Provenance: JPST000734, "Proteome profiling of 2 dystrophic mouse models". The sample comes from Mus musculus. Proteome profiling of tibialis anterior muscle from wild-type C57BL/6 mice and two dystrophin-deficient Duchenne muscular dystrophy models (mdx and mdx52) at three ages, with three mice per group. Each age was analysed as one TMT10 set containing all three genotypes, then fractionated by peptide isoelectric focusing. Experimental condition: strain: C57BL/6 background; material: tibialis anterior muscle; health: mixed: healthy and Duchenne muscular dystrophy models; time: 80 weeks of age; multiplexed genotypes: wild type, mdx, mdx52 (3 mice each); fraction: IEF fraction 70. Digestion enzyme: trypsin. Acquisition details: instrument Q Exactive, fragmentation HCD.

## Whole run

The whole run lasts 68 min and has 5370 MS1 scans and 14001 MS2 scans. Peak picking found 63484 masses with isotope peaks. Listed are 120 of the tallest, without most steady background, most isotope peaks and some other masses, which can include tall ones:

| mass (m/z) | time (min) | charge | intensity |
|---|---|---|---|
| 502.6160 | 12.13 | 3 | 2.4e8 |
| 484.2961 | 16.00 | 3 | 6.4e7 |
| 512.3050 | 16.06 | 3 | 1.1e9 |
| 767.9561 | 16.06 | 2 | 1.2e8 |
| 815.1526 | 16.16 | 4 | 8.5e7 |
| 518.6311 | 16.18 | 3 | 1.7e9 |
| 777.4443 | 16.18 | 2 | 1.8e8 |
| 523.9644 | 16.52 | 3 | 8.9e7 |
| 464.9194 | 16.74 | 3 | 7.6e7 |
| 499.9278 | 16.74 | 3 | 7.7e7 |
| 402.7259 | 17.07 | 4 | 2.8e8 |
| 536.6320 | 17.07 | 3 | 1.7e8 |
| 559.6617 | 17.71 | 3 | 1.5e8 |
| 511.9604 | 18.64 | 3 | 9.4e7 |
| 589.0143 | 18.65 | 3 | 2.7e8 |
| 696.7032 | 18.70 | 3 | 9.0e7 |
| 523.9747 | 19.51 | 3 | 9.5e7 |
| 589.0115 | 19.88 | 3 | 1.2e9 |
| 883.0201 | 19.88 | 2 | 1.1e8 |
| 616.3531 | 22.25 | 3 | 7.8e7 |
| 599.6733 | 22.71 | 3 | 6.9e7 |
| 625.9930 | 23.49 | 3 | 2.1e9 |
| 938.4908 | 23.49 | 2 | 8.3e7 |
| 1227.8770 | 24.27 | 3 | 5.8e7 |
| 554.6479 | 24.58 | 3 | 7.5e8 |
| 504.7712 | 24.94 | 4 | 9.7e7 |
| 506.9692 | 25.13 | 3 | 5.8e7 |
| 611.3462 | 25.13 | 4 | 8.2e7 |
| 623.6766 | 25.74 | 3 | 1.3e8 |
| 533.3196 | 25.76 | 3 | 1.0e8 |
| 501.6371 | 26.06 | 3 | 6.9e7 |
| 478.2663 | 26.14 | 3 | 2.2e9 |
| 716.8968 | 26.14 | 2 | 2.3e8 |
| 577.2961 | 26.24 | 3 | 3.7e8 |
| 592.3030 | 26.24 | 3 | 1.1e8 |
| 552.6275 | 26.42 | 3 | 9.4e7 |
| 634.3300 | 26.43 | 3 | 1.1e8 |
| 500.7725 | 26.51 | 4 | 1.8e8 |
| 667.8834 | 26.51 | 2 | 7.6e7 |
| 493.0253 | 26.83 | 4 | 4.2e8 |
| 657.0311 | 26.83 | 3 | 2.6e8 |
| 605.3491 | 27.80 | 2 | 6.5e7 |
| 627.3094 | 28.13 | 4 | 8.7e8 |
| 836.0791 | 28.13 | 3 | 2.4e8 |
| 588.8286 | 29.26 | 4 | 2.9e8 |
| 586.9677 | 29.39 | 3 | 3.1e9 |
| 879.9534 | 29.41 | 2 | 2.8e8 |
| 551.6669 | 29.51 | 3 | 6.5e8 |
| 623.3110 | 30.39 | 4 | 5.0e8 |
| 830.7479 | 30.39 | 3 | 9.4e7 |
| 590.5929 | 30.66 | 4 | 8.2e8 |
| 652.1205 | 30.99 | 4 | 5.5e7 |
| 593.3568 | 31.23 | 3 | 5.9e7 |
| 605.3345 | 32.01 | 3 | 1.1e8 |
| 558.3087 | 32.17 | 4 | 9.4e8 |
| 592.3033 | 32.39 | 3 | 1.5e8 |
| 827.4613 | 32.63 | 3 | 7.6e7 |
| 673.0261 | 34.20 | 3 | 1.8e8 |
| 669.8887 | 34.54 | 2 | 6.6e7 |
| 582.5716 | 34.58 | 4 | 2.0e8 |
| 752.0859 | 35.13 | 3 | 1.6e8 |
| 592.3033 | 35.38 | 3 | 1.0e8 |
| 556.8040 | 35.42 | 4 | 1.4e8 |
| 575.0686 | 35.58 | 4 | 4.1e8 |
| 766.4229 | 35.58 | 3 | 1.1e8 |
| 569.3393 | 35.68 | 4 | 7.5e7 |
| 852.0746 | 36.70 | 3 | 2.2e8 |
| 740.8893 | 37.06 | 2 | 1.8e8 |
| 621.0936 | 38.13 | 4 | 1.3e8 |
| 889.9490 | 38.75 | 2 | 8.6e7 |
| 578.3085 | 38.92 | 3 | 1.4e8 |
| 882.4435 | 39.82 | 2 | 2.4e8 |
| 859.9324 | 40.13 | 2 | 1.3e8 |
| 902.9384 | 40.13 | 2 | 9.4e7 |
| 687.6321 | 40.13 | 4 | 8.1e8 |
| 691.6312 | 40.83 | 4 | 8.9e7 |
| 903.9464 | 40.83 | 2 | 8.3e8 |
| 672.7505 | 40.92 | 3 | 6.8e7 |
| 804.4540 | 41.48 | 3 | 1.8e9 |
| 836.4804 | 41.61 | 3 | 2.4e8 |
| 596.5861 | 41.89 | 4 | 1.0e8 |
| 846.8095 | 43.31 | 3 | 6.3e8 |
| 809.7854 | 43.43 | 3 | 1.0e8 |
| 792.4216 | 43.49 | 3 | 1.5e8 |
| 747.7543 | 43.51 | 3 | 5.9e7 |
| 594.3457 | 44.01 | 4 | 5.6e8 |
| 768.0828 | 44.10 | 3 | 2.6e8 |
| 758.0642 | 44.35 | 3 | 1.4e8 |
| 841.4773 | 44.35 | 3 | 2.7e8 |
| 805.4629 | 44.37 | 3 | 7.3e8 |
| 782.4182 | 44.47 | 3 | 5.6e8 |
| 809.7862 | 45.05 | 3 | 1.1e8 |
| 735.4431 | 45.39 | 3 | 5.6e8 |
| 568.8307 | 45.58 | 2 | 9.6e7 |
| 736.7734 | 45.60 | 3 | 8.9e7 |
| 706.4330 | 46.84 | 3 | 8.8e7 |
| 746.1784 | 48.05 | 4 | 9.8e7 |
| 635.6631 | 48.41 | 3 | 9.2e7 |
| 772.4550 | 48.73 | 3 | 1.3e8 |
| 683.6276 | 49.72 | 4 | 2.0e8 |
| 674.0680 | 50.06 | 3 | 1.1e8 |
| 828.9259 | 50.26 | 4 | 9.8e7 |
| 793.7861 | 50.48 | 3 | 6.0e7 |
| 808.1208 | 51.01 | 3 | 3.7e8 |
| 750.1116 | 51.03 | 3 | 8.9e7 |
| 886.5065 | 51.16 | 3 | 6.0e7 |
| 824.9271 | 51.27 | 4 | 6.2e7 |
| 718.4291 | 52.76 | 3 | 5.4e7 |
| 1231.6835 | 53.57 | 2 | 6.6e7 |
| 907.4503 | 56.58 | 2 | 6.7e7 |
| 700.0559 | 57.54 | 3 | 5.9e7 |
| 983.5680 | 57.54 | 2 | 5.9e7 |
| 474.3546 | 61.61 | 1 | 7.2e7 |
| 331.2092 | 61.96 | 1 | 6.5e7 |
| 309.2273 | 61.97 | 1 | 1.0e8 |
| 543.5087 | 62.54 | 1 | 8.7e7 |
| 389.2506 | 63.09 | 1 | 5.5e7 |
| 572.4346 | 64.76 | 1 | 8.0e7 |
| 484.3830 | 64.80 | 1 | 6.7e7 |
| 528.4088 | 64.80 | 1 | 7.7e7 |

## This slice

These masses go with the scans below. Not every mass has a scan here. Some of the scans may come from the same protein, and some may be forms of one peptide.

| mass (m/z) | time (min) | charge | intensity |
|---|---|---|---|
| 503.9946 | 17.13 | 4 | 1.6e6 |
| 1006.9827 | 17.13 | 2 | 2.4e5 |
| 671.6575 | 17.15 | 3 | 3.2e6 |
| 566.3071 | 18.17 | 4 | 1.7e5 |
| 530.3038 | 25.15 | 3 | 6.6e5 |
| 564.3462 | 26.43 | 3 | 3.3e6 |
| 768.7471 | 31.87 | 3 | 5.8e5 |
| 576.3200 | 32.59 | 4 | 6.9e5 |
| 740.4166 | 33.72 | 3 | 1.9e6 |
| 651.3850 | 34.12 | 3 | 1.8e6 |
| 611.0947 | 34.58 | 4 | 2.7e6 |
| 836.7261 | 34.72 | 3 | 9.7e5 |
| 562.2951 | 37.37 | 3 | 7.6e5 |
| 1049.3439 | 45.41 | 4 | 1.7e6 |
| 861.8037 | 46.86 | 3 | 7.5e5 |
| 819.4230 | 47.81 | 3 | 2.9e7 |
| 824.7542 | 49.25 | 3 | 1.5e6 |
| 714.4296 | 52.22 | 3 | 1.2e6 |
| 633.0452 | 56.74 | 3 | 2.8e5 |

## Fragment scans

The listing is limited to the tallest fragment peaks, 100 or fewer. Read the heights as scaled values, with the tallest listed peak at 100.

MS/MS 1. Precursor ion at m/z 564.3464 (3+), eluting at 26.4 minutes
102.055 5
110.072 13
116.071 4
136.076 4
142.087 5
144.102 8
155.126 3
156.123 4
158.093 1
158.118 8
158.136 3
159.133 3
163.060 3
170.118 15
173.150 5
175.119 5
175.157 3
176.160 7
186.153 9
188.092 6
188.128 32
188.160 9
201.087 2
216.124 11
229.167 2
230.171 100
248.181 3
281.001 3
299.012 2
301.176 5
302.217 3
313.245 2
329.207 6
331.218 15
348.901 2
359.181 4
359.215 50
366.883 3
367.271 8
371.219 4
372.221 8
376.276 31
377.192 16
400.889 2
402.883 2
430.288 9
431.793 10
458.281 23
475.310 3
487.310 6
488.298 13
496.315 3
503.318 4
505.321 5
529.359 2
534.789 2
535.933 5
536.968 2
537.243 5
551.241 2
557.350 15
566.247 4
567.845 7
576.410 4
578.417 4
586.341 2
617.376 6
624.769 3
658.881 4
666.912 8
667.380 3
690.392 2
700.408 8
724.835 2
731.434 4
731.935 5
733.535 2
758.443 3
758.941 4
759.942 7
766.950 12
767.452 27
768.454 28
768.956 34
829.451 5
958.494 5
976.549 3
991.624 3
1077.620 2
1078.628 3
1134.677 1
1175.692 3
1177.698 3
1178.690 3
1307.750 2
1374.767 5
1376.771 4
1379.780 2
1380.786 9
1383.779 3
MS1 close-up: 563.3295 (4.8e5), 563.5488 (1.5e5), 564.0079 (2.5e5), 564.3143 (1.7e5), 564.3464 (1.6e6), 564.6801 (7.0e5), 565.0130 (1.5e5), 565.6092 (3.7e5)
Fragment assignments: 102.055 imm. E; 230.171 intact tag; 331.218 a1; 359.215 b1; 367.271 y2²⁺; 376.276 y1; 430.288 a2; 431.793 y3²⁺; 458.281 b2; 487.310 y4-H2O²⁺; 496.315 y4²⁺; 529.359 a3; 557.350 b3; 567.845 y5²⁺; 617.376 y6²⁺; 666.912 y7²⁺; 700.408 b4; 733.535 y2; 829.451 b5; 958.494 b6; 991.624 y4; 1134.677 y5
Putative peptide: (tmt)-EVVE(me)EEK(tmt)K(tmt)
Conf.: 90%

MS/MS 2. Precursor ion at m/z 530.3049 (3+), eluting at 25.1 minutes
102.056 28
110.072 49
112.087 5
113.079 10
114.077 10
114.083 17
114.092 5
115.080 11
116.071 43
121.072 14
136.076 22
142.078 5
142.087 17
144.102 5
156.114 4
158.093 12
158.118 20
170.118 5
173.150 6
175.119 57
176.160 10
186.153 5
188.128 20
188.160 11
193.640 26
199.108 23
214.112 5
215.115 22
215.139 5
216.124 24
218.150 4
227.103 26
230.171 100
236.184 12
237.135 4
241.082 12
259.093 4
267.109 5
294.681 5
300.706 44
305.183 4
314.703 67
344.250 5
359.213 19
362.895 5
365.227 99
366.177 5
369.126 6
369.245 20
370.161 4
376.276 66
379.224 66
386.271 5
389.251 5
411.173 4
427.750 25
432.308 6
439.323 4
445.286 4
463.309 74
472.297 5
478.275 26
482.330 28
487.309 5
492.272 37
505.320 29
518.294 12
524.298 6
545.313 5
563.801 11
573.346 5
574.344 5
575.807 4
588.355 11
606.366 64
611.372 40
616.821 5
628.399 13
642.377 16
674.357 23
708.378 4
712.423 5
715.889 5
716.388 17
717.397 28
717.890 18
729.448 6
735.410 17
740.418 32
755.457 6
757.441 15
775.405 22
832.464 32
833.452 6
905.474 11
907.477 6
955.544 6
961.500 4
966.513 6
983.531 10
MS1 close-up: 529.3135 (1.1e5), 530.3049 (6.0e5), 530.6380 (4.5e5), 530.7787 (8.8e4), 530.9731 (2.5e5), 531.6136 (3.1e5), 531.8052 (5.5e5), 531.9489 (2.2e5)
Fragment assignments: 102.056 imm. E; 112.087 imm. R-NH3; 193.640 b1²⁺; 230.171 intact tag; 294.681 y3-H2O²⁺; 314.703 b3²⁺; 370.161 internal PEE(me); 376.276 y1; 379.224 b4²⁺; 386.271 b1; 427.750 b5²⁺; 463.309 y2; 482.330 b2-NH3; 492.272 b6²⁺; 524.298 parent-H2O³⁺; 563.801 b7²⁺; 588.355 y3-H2O; 606.366 y3; 611.372 b3-NH3; 628.399 b3; 717.397 y4-H2O; 729.448 a4; 735.410 y4; 740.418 b4-NH3; 757.441 b4; 832.464 y5; 955.544 a6; 961.500 y6; 966.513 b6-NH3; 983.531 b6
Putative peptide: (tmt)-RLEEPEE(me)SK(tmt)
Conf.: 90%

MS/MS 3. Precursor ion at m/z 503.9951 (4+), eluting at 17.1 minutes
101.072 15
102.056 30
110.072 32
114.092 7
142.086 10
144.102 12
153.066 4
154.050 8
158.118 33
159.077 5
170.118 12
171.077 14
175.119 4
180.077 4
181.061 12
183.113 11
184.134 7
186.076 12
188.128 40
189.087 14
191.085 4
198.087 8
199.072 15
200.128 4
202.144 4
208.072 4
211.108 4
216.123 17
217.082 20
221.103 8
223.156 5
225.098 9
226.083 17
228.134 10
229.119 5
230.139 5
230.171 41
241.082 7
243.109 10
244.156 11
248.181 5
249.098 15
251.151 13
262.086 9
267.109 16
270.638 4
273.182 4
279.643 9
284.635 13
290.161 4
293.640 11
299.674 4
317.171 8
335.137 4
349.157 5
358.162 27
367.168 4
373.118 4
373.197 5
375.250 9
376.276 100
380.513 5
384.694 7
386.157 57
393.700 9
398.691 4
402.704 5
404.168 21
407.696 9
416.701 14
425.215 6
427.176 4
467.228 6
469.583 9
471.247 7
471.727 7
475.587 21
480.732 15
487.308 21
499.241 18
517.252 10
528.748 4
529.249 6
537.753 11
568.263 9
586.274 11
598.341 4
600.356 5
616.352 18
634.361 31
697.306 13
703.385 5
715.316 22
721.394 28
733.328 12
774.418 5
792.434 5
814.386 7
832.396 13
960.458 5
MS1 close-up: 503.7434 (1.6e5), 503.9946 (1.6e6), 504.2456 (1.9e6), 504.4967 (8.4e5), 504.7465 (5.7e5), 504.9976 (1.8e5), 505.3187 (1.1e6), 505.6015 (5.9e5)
Fragment assignments: 101.072 imm. Q; 102.056 a1; 110.072 imm. H; 159.077 internal AS; 189.087 internal SE-CO; 199.072 internal SE-H2O; 211.108 internal EV-H2O; 217.082 internal SE; 223.156 internal HL-CO; 228.134 internal VQ; 229.119 internal EV; 230.171 intact tag; 243.109 internal QN; 244.156 y2-H2O²⁺; 249.098 b2-H2O; 251.151 internal HL; 262.086 internal NM(ox); 267.109 b2; 293.640 b5-H2O²⁺; 358.162 b6-H2O²⁺; 367.168 b6²⁺; 376.276 y1; 386.157 b3-H2O; 404.168 b3; 407.696 b7-H2O²⁺; 416.701 b7²⁺; 467.228 internal HLSE; 471.727 b8-H2O²⁺; 480.732 b8²⁺; 487.308 y2-H2O; 499.241 b4-H2O; 517.252 b4; 528.748 b9-H2O²⁺; 537.753 b9²⁺; 586.274 b5-H2O; 616.352 y3-H2O; 634.361 y3; 703.385 y4-H2O; 715.316 b6-H2O; 721.394 y4; 733.328 b6; 774.418 y5-H2O; 792.434 y5; 814.386 b7-H2O; 832.396 b7; 960.458 b8
Putative peptide: EHHLSEVQNM(ox)ASEEK(tmt)
Conf.: 99%

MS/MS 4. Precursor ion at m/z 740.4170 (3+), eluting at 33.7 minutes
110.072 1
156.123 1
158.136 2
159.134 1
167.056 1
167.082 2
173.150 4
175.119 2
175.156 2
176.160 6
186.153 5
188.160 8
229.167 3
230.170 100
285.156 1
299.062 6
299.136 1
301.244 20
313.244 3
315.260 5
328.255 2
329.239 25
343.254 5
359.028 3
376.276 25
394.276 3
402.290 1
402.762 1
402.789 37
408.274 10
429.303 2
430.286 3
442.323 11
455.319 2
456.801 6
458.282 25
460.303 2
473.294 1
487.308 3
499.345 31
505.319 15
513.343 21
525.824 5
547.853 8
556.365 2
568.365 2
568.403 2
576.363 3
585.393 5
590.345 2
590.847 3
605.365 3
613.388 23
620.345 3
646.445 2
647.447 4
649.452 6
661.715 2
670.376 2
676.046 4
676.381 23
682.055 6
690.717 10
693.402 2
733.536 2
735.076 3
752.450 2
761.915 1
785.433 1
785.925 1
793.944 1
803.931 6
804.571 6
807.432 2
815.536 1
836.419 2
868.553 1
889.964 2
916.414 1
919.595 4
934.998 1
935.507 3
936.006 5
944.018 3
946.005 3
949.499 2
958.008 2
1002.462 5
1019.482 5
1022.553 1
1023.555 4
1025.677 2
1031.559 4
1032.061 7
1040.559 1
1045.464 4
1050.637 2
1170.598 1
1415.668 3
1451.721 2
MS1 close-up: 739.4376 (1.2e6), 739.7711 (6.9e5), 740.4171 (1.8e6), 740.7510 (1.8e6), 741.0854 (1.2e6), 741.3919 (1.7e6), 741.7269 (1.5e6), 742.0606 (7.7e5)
Fragment assignments: 230.170 intact tag; 285.156 internal LGN; 299.136 internal NPS; 301.244 a1; 329.239 b1; 376.276 y1; 394.276 y3-NH3²⁺; 402.789 y3²⁺; 442.323 b2; 460.303 y4²⁺; 499.345 b3; 525.824 y5²⁺; 585.393 a4; 590.345 y6²⁺; 590.847 y6²⁺ M+1; 613.388 b4; 733.536 y2; 803.931 y10²⁺; 804.571 y3; 919.595 y4; 946.005 y13²⁺; 1022.553 b8-H2O; 1040.559 b8; 1050.637 y5; 1415.668 b11
Putative peptide: (tmt)-VLGNPSNEEMN(deam)AK(tmt)K(tmt)
Conf.: 99%

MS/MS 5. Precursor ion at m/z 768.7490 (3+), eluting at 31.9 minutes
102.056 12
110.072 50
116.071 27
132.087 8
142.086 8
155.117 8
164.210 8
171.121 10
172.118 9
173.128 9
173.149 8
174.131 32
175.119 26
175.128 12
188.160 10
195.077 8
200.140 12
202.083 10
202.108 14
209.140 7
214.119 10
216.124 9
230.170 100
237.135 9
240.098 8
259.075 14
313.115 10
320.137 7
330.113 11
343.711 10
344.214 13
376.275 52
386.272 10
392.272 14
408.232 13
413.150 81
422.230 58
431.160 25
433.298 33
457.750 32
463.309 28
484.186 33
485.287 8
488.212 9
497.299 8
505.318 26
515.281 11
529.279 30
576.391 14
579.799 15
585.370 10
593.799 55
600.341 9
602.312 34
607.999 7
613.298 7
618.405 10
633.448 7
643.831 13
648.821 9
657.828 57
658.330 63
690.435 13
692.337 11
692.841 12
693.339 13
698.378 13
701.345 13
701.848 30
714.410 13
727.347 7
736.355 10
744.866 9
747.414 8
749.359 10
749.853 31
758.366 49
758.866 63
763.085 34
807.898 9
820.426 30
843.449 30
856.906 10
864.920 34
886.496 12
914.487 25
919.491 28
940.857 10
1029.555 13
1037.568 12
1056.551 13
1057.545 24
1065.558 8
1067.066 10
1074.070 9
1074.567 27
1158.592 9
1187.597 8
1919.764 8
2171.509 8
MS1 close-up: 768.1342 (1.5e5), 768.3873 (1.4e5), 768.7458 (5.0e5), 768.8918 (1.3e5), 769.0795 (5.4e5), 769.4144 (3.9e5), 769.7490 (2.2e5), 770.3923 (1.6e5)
Fragment assignments: none made
Putative peptide: not identified

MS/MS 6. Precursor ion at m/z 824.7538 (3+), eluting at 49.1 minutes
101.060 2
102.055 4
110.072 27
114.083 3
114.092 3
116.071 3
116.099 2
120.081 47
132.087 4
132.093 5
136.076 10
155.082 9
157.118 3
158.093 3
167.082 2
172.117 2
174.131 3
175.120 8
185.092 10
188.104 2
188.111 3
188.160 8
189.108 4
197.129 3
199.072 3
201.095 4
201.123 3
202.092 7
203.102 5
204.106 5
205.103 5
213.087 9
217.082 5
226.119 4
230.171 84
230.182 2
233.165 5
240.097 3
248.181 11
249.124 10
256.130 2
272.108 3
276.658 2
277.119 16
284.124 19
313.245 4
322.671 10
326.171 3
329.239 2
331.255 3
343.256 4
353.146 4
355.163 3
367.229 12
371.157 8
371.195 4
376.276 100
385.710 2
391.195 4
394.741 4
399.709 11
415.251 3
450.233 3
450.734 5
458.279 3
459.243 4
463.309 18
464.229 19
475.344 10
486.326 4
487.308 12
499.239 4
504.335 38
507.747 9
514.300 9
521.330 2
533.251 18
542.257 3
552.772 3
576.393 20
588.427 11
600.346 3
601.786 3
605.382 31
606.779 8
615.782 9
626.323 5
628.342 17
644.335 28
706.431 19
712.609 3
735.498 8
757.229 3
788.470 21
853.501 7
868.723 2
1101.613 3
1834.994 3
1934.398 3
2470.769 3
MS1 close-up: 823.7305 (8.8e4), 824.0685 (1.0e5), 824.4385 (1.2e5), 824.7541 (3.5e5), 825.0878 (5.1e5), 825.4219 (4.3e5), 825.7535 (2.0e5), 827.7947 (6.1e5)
Fragment assignments: none made
Putative peptide: no confident match

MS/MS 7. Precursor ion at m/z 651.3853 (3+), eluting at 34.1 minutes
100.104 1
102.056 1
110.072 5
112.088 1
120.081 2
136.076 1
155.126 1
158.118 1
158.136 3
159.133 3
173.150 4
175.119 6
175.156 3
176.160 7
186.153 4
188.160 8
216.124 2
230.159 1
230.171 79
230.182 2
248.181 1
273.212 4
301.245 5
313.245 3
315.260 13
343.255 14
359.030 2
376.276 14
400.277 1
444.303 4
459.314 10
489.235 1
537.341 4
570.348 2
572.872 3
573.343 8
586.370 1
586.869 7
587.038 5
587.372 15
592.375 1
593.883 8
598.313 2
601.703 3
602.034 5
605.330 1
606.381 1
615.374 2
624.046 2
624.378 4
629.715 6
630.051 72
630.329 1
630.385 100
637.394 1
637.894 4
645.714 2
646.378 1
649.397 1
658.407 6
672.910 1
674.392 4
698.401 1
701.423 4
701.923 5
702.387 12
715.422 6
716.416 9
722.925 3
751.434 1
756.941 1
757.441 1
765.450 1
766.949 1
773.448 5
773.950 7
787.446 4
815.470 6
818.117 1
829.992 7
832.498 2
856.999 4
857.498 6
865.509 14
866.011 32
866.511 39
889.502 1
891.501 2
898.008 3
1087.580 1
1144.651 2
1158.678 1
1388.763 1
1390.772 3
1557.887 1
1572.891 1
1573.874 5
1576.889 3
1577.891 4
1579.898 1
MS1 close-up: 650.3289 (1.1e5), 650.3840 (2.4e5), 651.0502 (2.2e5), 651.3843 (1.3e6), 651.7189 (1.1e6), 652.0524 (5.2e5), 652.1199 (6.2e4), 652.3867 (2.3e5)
Fragment assignments: 102.056 imm. E; 230.171 intact tag; 315.260 a1; 343.255 b1; 376.276 y1; 444.303 b2; 459.314 y2-CH4SO; 573.343 b3; 586.869 b6²⁺; 587.372 y3-CH4SO; 630.051 parent-CH4SO³⁺; 630.385 parent-CH4SO³⁺ M+1; 645.714 parent-NH3³⁺; 674.392 a4; 702.387 b4; 715.422 b8²⁺; 716.416 y4-CH4SO; 815.470 b5
Putative peptide: (tmt)-LTEELK(tmt)EQM(ox)K(tmt)
Conf.: 90%

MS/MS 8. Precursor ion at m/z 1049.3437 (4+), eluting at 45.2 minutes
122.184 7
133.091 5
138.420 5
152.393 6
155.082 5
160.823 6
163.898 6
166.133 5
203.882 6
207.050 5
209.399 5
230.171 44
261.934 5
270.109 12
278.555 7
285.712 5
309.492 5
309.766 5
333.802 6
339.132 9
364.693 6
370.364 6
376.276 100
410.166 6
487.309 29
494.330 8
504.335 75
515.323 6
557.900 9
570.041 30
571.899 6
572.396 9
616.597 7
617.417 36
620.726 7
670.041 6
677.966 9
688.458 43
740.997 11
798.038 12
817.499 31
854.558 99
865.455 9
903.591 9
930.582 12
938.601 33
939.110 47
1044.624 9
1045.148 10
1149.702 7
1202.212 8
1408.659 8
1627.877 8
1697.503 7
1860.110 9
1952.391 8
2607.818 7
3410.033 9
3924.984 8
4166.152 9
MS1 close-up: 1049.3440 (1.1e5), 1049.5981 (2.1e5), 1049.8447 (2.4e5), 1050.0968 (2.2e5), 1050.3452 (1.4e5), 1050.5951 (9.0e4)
Fragment assignments: 230.171 intact tag; 270.109 internal PDG; 376.276 y1; 487.309 y2-NH3; 494.330 b7³⁺; 504.335 y2; 570.041 b9³⁺; 571.899 b4²⁺; 617.417 y3; 688.458 y4; 740.997 b7²⁺; 817.499 y5; 854.558 b9²⁺; 930.582 y6; 938.601 b11²⁺; 939.110 b11²⁺ M+1; 1044.624 y7
Putative peptide: (tmt)-K(tmt)K(tmt)PTPIQLNPAPDGSAVN(deam)GTSSAETNLEALQK(tmt)
Conf.: 75%
Close rivals: other (25%)

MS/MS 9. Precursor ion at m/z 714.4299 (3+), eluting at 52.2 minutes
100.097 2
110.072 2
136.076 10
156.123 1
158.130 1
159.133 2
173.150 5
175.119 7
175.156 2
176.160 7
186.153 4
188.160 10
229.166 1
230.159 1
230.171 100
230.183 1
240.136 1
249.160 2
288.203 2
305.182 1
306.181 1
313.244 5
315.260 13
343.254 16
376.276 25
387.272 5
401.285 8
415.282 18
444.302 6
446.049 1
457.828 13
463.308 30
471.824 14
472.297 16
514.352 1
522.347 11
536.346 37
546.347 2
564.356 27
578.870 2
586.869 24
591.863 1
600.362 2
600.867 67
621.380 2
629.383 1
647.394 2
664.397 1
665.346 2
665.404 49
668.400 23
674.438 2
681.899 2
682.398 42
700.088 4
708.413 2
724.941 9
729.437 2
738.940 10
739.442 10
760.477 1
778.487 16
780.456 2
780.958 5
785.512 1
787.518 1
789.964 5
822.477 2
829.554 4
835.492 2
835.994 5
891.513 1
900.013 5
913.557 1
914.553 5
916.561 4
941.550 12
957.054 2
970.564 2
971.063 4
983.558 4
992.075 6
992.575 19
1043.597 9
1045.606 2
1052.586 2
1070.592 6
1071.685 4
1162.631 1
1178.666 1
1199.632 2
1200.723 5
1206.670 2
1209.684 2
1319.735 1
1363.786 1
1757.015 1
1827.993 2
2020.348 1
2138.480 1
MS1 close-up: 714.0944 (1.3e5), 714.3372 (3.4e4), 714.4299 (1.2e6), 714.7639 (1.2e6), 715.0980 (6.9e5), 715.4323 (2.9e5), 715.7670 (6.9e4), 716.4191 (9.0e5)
Fragment assignments: 136.076 imm. Y; 230.171 intact tag; 315.260 a1; 343.254 b1; 376.276 y1; 415.282 b3²⁺; 444.302 a2; 463.308 y2; 471.824 b4²⁺; 472.297 b2; 536.346 b5²⁺; 546.347 y3-H2O; 564.356 y3; 591.863 b6-H2O²⁺; 600.867 b6²⁺; 647.394 y4-H2O; 665.404 y4; 682.398 b7²⁺; 729.437 internal EK(tmt)LE; 738.940 b8²⁺; 739.442 b8²⁺ M+1; 760.477 y5-H2O; 778.487 y5; 780.456 b9-H2O²⁺; 780.958 b9-NH3²⁺; 829.554 b3; 835.492 y10²⁺; 900.013 y11²⁺; 941.550 y6; 1052.586 y7-H2O; 1070.592 y7; 1071.685 b5; 1199.632 y8; 1200.723 b6; 1363.786 b7
Putative peptide: (tmt)-IEK(tmt)LEEYITTSK(tmt)
Conf.: 99%

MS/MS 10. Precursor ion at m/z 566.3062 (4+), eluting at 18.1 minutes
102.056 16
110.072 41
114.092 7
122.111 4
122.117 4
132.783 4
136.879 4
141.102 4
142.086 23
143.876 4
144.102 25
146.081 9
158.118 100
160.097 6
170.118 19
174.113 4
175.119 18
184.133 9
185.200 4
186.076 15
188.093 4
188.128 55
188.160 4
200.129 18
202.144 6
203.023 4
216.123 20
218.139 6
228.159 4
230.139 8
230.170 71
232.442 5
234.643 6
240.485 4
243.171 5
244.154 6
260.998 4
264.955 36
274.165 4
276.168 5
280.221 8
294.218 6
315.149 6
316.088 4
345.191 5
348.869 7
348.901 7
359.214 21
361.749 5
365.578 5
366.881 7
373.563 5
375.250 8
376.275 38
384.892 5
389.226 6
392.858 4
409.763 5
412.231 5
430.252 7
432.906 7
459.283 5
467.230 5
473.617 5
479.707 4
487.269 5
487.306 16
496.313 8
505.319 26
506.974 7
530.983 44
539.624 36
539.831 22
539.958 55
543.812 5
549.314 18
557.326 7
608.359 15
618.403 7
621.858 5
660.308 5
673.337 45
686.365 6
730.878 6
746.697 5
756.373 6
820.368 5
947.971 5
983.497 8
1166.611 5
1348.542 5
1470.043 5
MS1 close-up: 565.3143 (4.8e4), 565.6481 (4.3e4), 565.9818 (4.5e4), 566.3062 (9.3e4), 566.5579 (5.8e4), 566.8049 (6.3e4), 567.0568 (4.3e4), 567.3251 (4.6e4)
Fragment assignments: 102.056 imm. E; 110.072 imm. H; 230.170 intact tag; 244.154 y2-H2O²⁺; 359.214 b1; 376.275 y1; 430.252 b2; 487.306 y2-H2O; 496.313 y4²⁺; 505.319 y2; 539.831 y5²⁺; 608.359 y6²⁺; 673.337 b4; 756.373 b5-CH4SO; 820.368 b5; 983.497 b7-CH4SO
Putative peptide: (tmt)-EAQDM(ox)LNHSEK(tmt)EK(tmt)
Conf.: 99%

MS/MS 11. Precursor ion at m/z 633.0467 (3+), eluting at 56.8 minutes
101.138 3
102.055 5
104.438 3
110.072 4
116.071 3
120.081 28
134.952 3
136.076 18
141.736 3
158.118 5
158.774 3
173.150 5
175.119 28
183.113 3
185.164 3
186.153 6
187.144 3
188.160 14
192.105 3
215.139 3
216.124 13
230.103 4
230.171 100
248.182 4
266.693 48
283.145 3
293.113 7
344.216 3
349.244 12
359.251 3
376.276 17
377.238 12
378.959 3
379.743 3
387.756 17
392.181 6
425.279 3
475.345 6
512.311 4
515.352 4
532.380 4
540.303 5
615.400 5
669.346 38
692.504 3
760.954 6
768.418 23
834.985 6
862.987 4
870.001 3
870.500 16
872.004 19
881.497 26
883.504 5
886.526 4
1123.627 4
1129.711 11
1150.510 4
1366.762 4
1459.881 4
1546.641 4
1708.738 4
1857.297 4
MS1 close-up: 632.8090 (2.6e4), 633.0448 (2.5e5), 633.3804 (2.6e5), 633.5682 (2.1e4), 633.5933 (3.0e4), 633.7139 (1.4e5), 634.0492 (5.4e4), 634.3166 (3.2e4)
Fragment assignments: 102.055 imm. E; 120.081 imm. F; 136.076 imm. Y; 175.119 y1; 230.171 intact tag; 266.693 y2²⁺; 293.113 internal YE; 349.244 a1; 377.238 b1; 387.756 y4²⁺; 392.181 internal YEV; 512.311 a2; 515.352 y2-NH3; 532.380 y2; 540.303 b2; 669.346 b3; 760.954 y10²⁺; 768.418 b4; 881.497 b5; 886.526 y5-NH3; 1123.627 b7; 1129.711 y7
Putative peptide: (tmt)-FYEVLLELEK(tmt)R
Conf.: 99%

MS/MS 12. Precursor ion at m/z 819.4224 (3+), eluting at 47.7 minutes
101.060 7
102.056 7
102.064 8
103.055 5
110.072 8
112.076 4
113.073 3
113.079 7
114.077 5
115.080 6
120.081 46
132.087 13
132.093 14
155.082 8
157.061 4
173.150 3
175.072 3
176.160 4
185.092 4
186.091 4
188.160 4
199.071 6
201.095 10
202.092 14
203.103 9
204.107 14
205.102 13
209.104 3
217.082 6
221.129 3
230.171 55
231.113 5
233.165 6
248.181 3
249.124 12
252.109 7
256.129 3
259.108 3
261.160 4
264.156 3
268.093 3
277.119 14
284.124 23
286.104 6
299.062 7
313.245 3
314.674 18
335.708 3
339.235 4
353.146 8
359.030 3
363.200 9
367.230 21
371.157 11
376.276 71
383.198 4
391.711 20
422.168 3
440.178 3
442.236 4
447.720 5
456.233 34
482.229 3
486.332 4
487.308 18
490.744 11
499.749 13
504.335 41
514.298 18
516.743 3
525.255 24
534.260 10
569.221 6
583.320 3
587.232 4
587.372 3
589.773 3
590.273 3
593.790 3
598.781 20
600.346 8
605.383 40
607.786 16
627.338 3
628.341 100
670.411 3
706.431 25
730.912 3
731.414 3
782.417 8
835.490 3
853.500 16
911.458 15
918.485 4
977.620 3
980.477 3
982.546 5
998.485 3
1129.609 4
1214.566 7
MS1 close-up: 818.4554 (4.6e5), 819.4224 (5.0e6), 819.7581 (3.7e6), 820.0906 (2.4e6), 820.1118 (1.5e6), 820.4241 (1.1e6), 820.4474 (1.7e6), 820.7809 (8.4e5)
Fragment assignments: 102.056 imm. E; 110.072 imm. H; 120.081 imm. F; 155.082 internal PG; 157.061 internal SS-H2O; 175.072 internal SS; 185.092 internal TT-H2O; 199.071 internal ES-H2O; 203.103 internal TT; 217.082 internal ES; 221.129 internal FT-CO; 230.171 intact tag; 231.113 internal FT-H2O; 233.165 internal IF-CO; 249.124 internal FT; 259.108 internal FE-H2O; 261.160 internal IF; 277.119 internal FE; 284.124 internal PGE; 314.674 b3²⁺; 339.235 a1; 363.200 b4²⁺; 367.230 b1; 371.157 internal PGES; 376.276 y1; 383.198 b5-NH3²⁺; 391.711 b5²⁺; 447.720 b6-NH3²⁺; 456.233 b6²⁺; 487.308 y2-NH3; 490.744 b7-H2O²⁺; 499.749 b7²⁺; 504.335 y2; 514.298 b2; 534.260 b8-H2O²⁺; 587.232 internal PGESSE; 587.372 y3-H2O; 598.781 b9-H2O²⁺; 600.346 a3; 605.383 y3; 607.786 b9²⁺; 628.341 b3; 706.431 y4; 782.417 b5; 835.490 y5-H2O; 853.500 y5; 911.458 b6; 980.477 b7-H2O; 982.546 y6; 998.485 b7; 1129.609 y7; 1214.566 b9
Putative peptide: (tmt)-HFNPGESSEIFEFTTQK(tmt)
Conf.: 99%

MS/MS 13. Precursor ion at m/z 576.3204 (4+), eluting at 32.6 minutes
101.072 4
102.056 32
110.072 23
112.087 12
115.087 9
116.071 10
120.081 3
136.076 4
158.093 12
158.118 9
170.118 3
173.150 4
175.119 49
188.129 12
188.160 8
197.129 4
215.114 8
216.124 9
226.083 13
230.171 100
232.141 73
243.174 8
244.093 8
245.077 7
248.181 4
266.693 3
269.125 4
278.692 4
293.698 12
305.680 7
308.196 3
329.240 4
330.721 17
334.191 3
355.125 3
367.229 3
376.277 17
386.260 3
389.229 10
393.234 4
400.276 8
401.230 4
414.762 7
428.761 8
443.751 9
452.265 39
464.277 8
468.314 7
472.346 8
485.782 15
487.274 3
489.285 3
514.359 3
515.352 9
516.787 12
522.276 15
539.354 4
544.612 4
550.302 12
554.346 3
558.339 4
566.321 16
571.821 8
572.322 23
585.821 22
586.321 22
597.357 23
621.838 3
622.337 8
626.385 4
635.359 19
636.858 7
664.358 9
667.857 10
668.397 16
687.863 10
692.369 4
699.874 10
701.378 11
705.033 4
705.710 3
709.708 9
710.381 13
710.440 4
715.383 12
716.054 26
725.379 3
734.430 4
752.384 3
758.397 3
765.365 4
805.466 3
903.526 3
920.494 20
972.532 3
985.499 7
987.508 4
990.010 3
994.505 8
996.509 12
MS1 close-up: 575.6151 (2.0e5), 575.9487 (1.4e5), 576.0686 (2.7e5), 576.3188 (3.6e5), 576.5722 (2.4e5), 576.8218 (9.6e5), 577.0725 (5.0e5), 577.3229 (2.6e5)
Fragment assignments: 101.072 imm. Q; 102.056 imm. E; 112.087 imm. R-NH3; 158.093 y1-NH3; 175.119 y1; 230.171 intact tag; 243.174 b2²⁺; 266.693 y2²⁺; 329.240 b1; 330.721 y3²⁺; 428.761 b5²⁺; 443.751 y5-NH3²⁺; 452.265 y5²⁺; 468.314 b2-NH3; 515.352 y2-NH3; 516.787 y6²⁺; 566.321 y7²⁺; 571.821 parent-H2O⁴⁺; 586.321 b7²⁺; 597.357 b3-NH3; 621.838 y8-H2O²⁺; 710.440 b4-NH3; 903.526 y5
Putative peptide: (tmt)-VRELEWEVENEQK(tmt)R
Conf.: 75%
Close rivals: other (25%)

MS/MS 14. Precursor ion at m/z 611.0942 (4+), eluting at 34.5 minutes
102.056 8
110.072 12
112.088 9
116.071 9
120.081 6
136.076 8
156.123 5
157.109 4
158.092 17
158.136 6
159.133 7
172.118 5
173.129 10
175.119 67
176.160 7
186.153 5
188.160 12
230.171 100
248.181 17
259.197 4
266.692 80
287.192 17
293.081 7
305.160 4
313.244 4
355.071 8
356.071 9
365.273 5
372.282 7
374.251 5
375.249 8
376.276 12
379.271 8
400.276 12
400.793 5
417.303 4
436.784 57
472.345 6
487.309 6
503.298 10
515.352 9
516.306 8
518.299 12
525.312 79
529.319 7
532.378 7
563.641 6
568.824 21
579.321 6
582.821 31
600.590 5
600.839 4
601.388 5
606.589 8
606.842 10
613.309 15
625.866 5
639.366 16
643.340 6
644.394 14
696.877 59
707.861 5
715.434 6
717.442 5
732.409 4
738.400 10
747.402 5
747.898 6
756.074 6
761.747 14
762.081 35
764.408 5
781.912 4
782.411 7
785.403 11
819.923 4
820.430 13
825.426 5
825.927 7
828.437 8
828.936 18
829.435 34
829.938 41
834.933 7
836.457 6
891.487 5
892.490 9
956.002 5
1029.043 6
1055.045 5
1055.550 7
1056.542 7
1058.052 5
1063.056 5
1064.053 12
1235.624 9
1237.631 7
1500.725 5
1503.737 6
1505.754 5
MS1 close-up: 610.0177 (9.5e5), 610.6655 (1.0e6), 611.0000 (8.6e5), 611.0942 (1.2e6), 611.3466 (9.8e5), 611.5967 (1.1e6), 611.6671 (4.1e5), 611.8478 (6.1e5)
Fragment assignments: 102.056 imm. E; 112.088 imm. R-NH3; 157.109 y1-H2O; 158.092 y1-NH3; 175.119 y1; 230.171 intact tag; 259.197 a1; 266.692 y2²⁺; 287.192 b1; 293.081 internal M(diox)E; 372.282 a2; 379.271 b3²⁺; 400.276 b2; 436.784 b4²⁺; 487.309 internal EK(tmt); 515.352 y2-NH3; 516.306 y7-H2O²⁺; 518.299 b5²⁺; 525.312 y7²⁺; 532.378 y2; 582.821 b6²⁺; 606.589 parent-H2O⁴⁺; 606.842 parent-NH3⁴⁺; 639.366 b7²⁺; 644.394 y3-NH3; 696.877 b8²⁺; 738.400 b9-H2O²⁺; 747.402 b9²⁺; 747.898 b9²⁺ M+1; 781.912 b10-H2O²⁺; 782.411 b10-NH3²⁺; 785.403 y11²⁺; 825.426 b11-H2O²⁺; 825.927 b11-NH3²⁺
Putative peptide: (tmt)-GLK(tmt)DM(diox)ELDTSSIEK(tmt)R
Conf.: 90%

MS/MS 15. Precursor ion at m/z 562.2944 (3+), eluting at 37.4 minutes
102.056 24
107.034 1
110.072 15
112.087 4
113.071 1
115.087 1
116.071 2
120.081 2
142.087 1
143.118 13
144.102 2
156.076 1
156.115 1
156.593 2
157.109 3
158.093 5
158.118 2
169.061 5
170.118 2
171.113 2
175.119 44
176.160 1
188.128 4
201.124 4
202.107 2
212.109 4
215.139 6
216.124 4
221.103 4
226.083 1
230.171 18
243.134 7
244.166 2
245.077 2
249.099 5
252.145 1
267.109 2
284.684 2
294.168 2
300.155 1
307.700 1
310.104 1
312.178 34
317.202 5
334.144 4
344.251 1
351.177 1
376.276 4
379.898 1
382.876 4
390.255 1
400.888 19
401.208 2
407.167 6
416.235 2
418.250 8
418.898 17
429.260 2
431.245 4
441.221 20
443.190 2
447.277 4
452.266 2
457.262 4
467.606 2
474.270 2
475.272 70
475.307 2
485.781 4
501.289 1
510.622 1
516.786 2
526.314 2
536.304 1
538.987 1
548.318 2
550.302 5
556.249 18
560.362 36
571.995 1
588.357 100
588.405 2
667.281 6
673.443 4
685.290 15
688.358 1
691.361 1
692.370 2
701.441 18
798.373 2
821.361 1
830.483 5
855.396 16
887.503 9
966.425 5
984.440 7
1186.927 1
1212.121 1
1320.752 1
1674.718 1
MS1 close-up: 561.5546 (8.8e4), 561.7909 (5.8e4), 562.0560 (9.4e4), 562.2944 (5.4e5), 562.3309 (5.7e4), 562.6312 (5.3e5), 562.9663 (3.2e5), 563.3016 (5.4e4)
Fragment assignments: 102.056 imm. E; 110.072 imm. H; 112.087 imm. R-NH3; 143.118 internal GL-CO; 156.593 y2²⁺; 157.109 y1-H2O; 158.093 y1-NH3; 171.113 internal GL; 175.119 y1; 212.109 y3-H2O²⁺; 215.139 internal IE-CO; 230.171 intact tag; 243.134 internal IE; 245.077 internal ED; 249.099 internal EH-H2O; 267.109 internal EH; 294.168 y2-H2O; 300.155 internal IEG; 312.178 y2; 317.202 b1; 334.144 y5-H2O²⁺; 390.255 a2; 418.250 b2; 441.221 y3; 447.277 a3; 457.262 b3-H2O; 475.272 b3; 556.249 y4; 560.362 a4; 588.357 b4; 667.281 y5-H2O; 673.443 a5; 685.290 y5; 701.441 b5; 798.373 y6; 830.483 b6; 855.396 y7; 887.503 b7; 966.425 y8-H2O; 984.440 y8
Putative peptide: (tmt)-STGLIEGLEDEHR
Conf.: 75%
Close rivals: other (25%)

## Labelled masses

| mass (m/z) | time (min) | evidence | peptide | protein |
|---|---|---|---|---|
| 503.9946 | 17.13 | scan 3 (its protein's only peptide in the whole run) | EHHLSEVQNM(ox)ASEEK(tmt) | Idh3b (rests on one peptide) |
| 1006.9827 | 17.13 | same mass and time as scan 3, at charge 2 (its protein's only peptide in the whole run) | EHHLSEVQNM(ox)ASEEK(tmt) | Idh3b (rests on one peptide) |
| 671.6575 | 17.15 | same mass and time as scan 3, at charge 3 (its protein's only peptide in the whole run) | EHHLSEVQNM(ox)ASEEK(tmt) | Idh3b (rests on one peptide) |
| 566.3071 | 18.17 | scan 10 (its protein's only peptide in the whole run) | (tmt)-EAQDM(ox)LNHSEK(tmt)EK(tmt) | Rock1 (rests on one peptide) |
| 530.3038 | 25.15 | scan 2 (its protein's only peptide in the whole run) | (tmt)-RLEEPEE(me)SK(tmt) | Eif3j1 (or a close relative) (rests on one peptide) |
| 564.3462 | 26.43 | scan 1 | (tmt)-EVVE(me)EEK(tmt)K(tmt) | Mybpc2 |
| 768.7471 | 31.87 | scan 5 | not assigned | - |
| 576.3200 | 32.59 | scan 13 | (tmt)-VRELEWEVENEQK(tmt)R (uncertain) | - |
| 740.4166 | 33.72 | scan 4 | (tmt)-VLGNPSNEEMN(deam)AK(tmt)K(tmt) | Myl1 |
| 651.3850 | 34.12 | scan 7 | (tmt)-LTEELK(tmt)EQM(ox)K(tmt) | Smc1a |
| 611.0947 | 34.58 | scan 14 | (tmt)-GLK(tmt)DM(diox)ELDTSSIEK(tmt)R | Ryr1 |
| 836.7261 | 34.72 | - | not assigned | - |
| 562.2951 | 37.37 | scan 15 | (tmt)-STGLIEGLEDEHR (uncertain) | - |
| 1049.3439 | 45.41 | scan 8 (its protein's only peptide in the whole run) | (tmt)-K(tmt)K(tmt)PTPIQLNPAPDGSAVN(deam)GTSSAETNLEALQK(tmt) (uncertain) | Map2k1, if the peptide is right (rests on one peptide) |
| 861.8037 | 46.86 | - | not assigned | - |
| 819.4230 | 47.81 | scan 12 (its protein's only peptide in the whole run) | (tmt)-HFNPGESSEIFEFTTQK(tmt) | Cacng1 (rests on one peptide) |
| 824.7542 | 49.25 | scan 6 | not assigned | - |
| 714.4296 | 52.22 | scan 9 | (tmt)-IEK(tmt)LEEYITTSK(tmt) | Smc1a |
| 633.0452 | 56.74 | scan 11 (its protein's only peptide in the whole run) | (tmt)-FYEVLLELEK(tmt)R | Hsd17b7 (rests on one peptide) |

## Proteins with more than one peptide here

- Scans 7 and 9: 2 peptides of Structural maintenance of chromosomes protein 1A (Smc1a, Q9CU62). These scans cover residues 435-446 and 681-690 of its 1233 residues.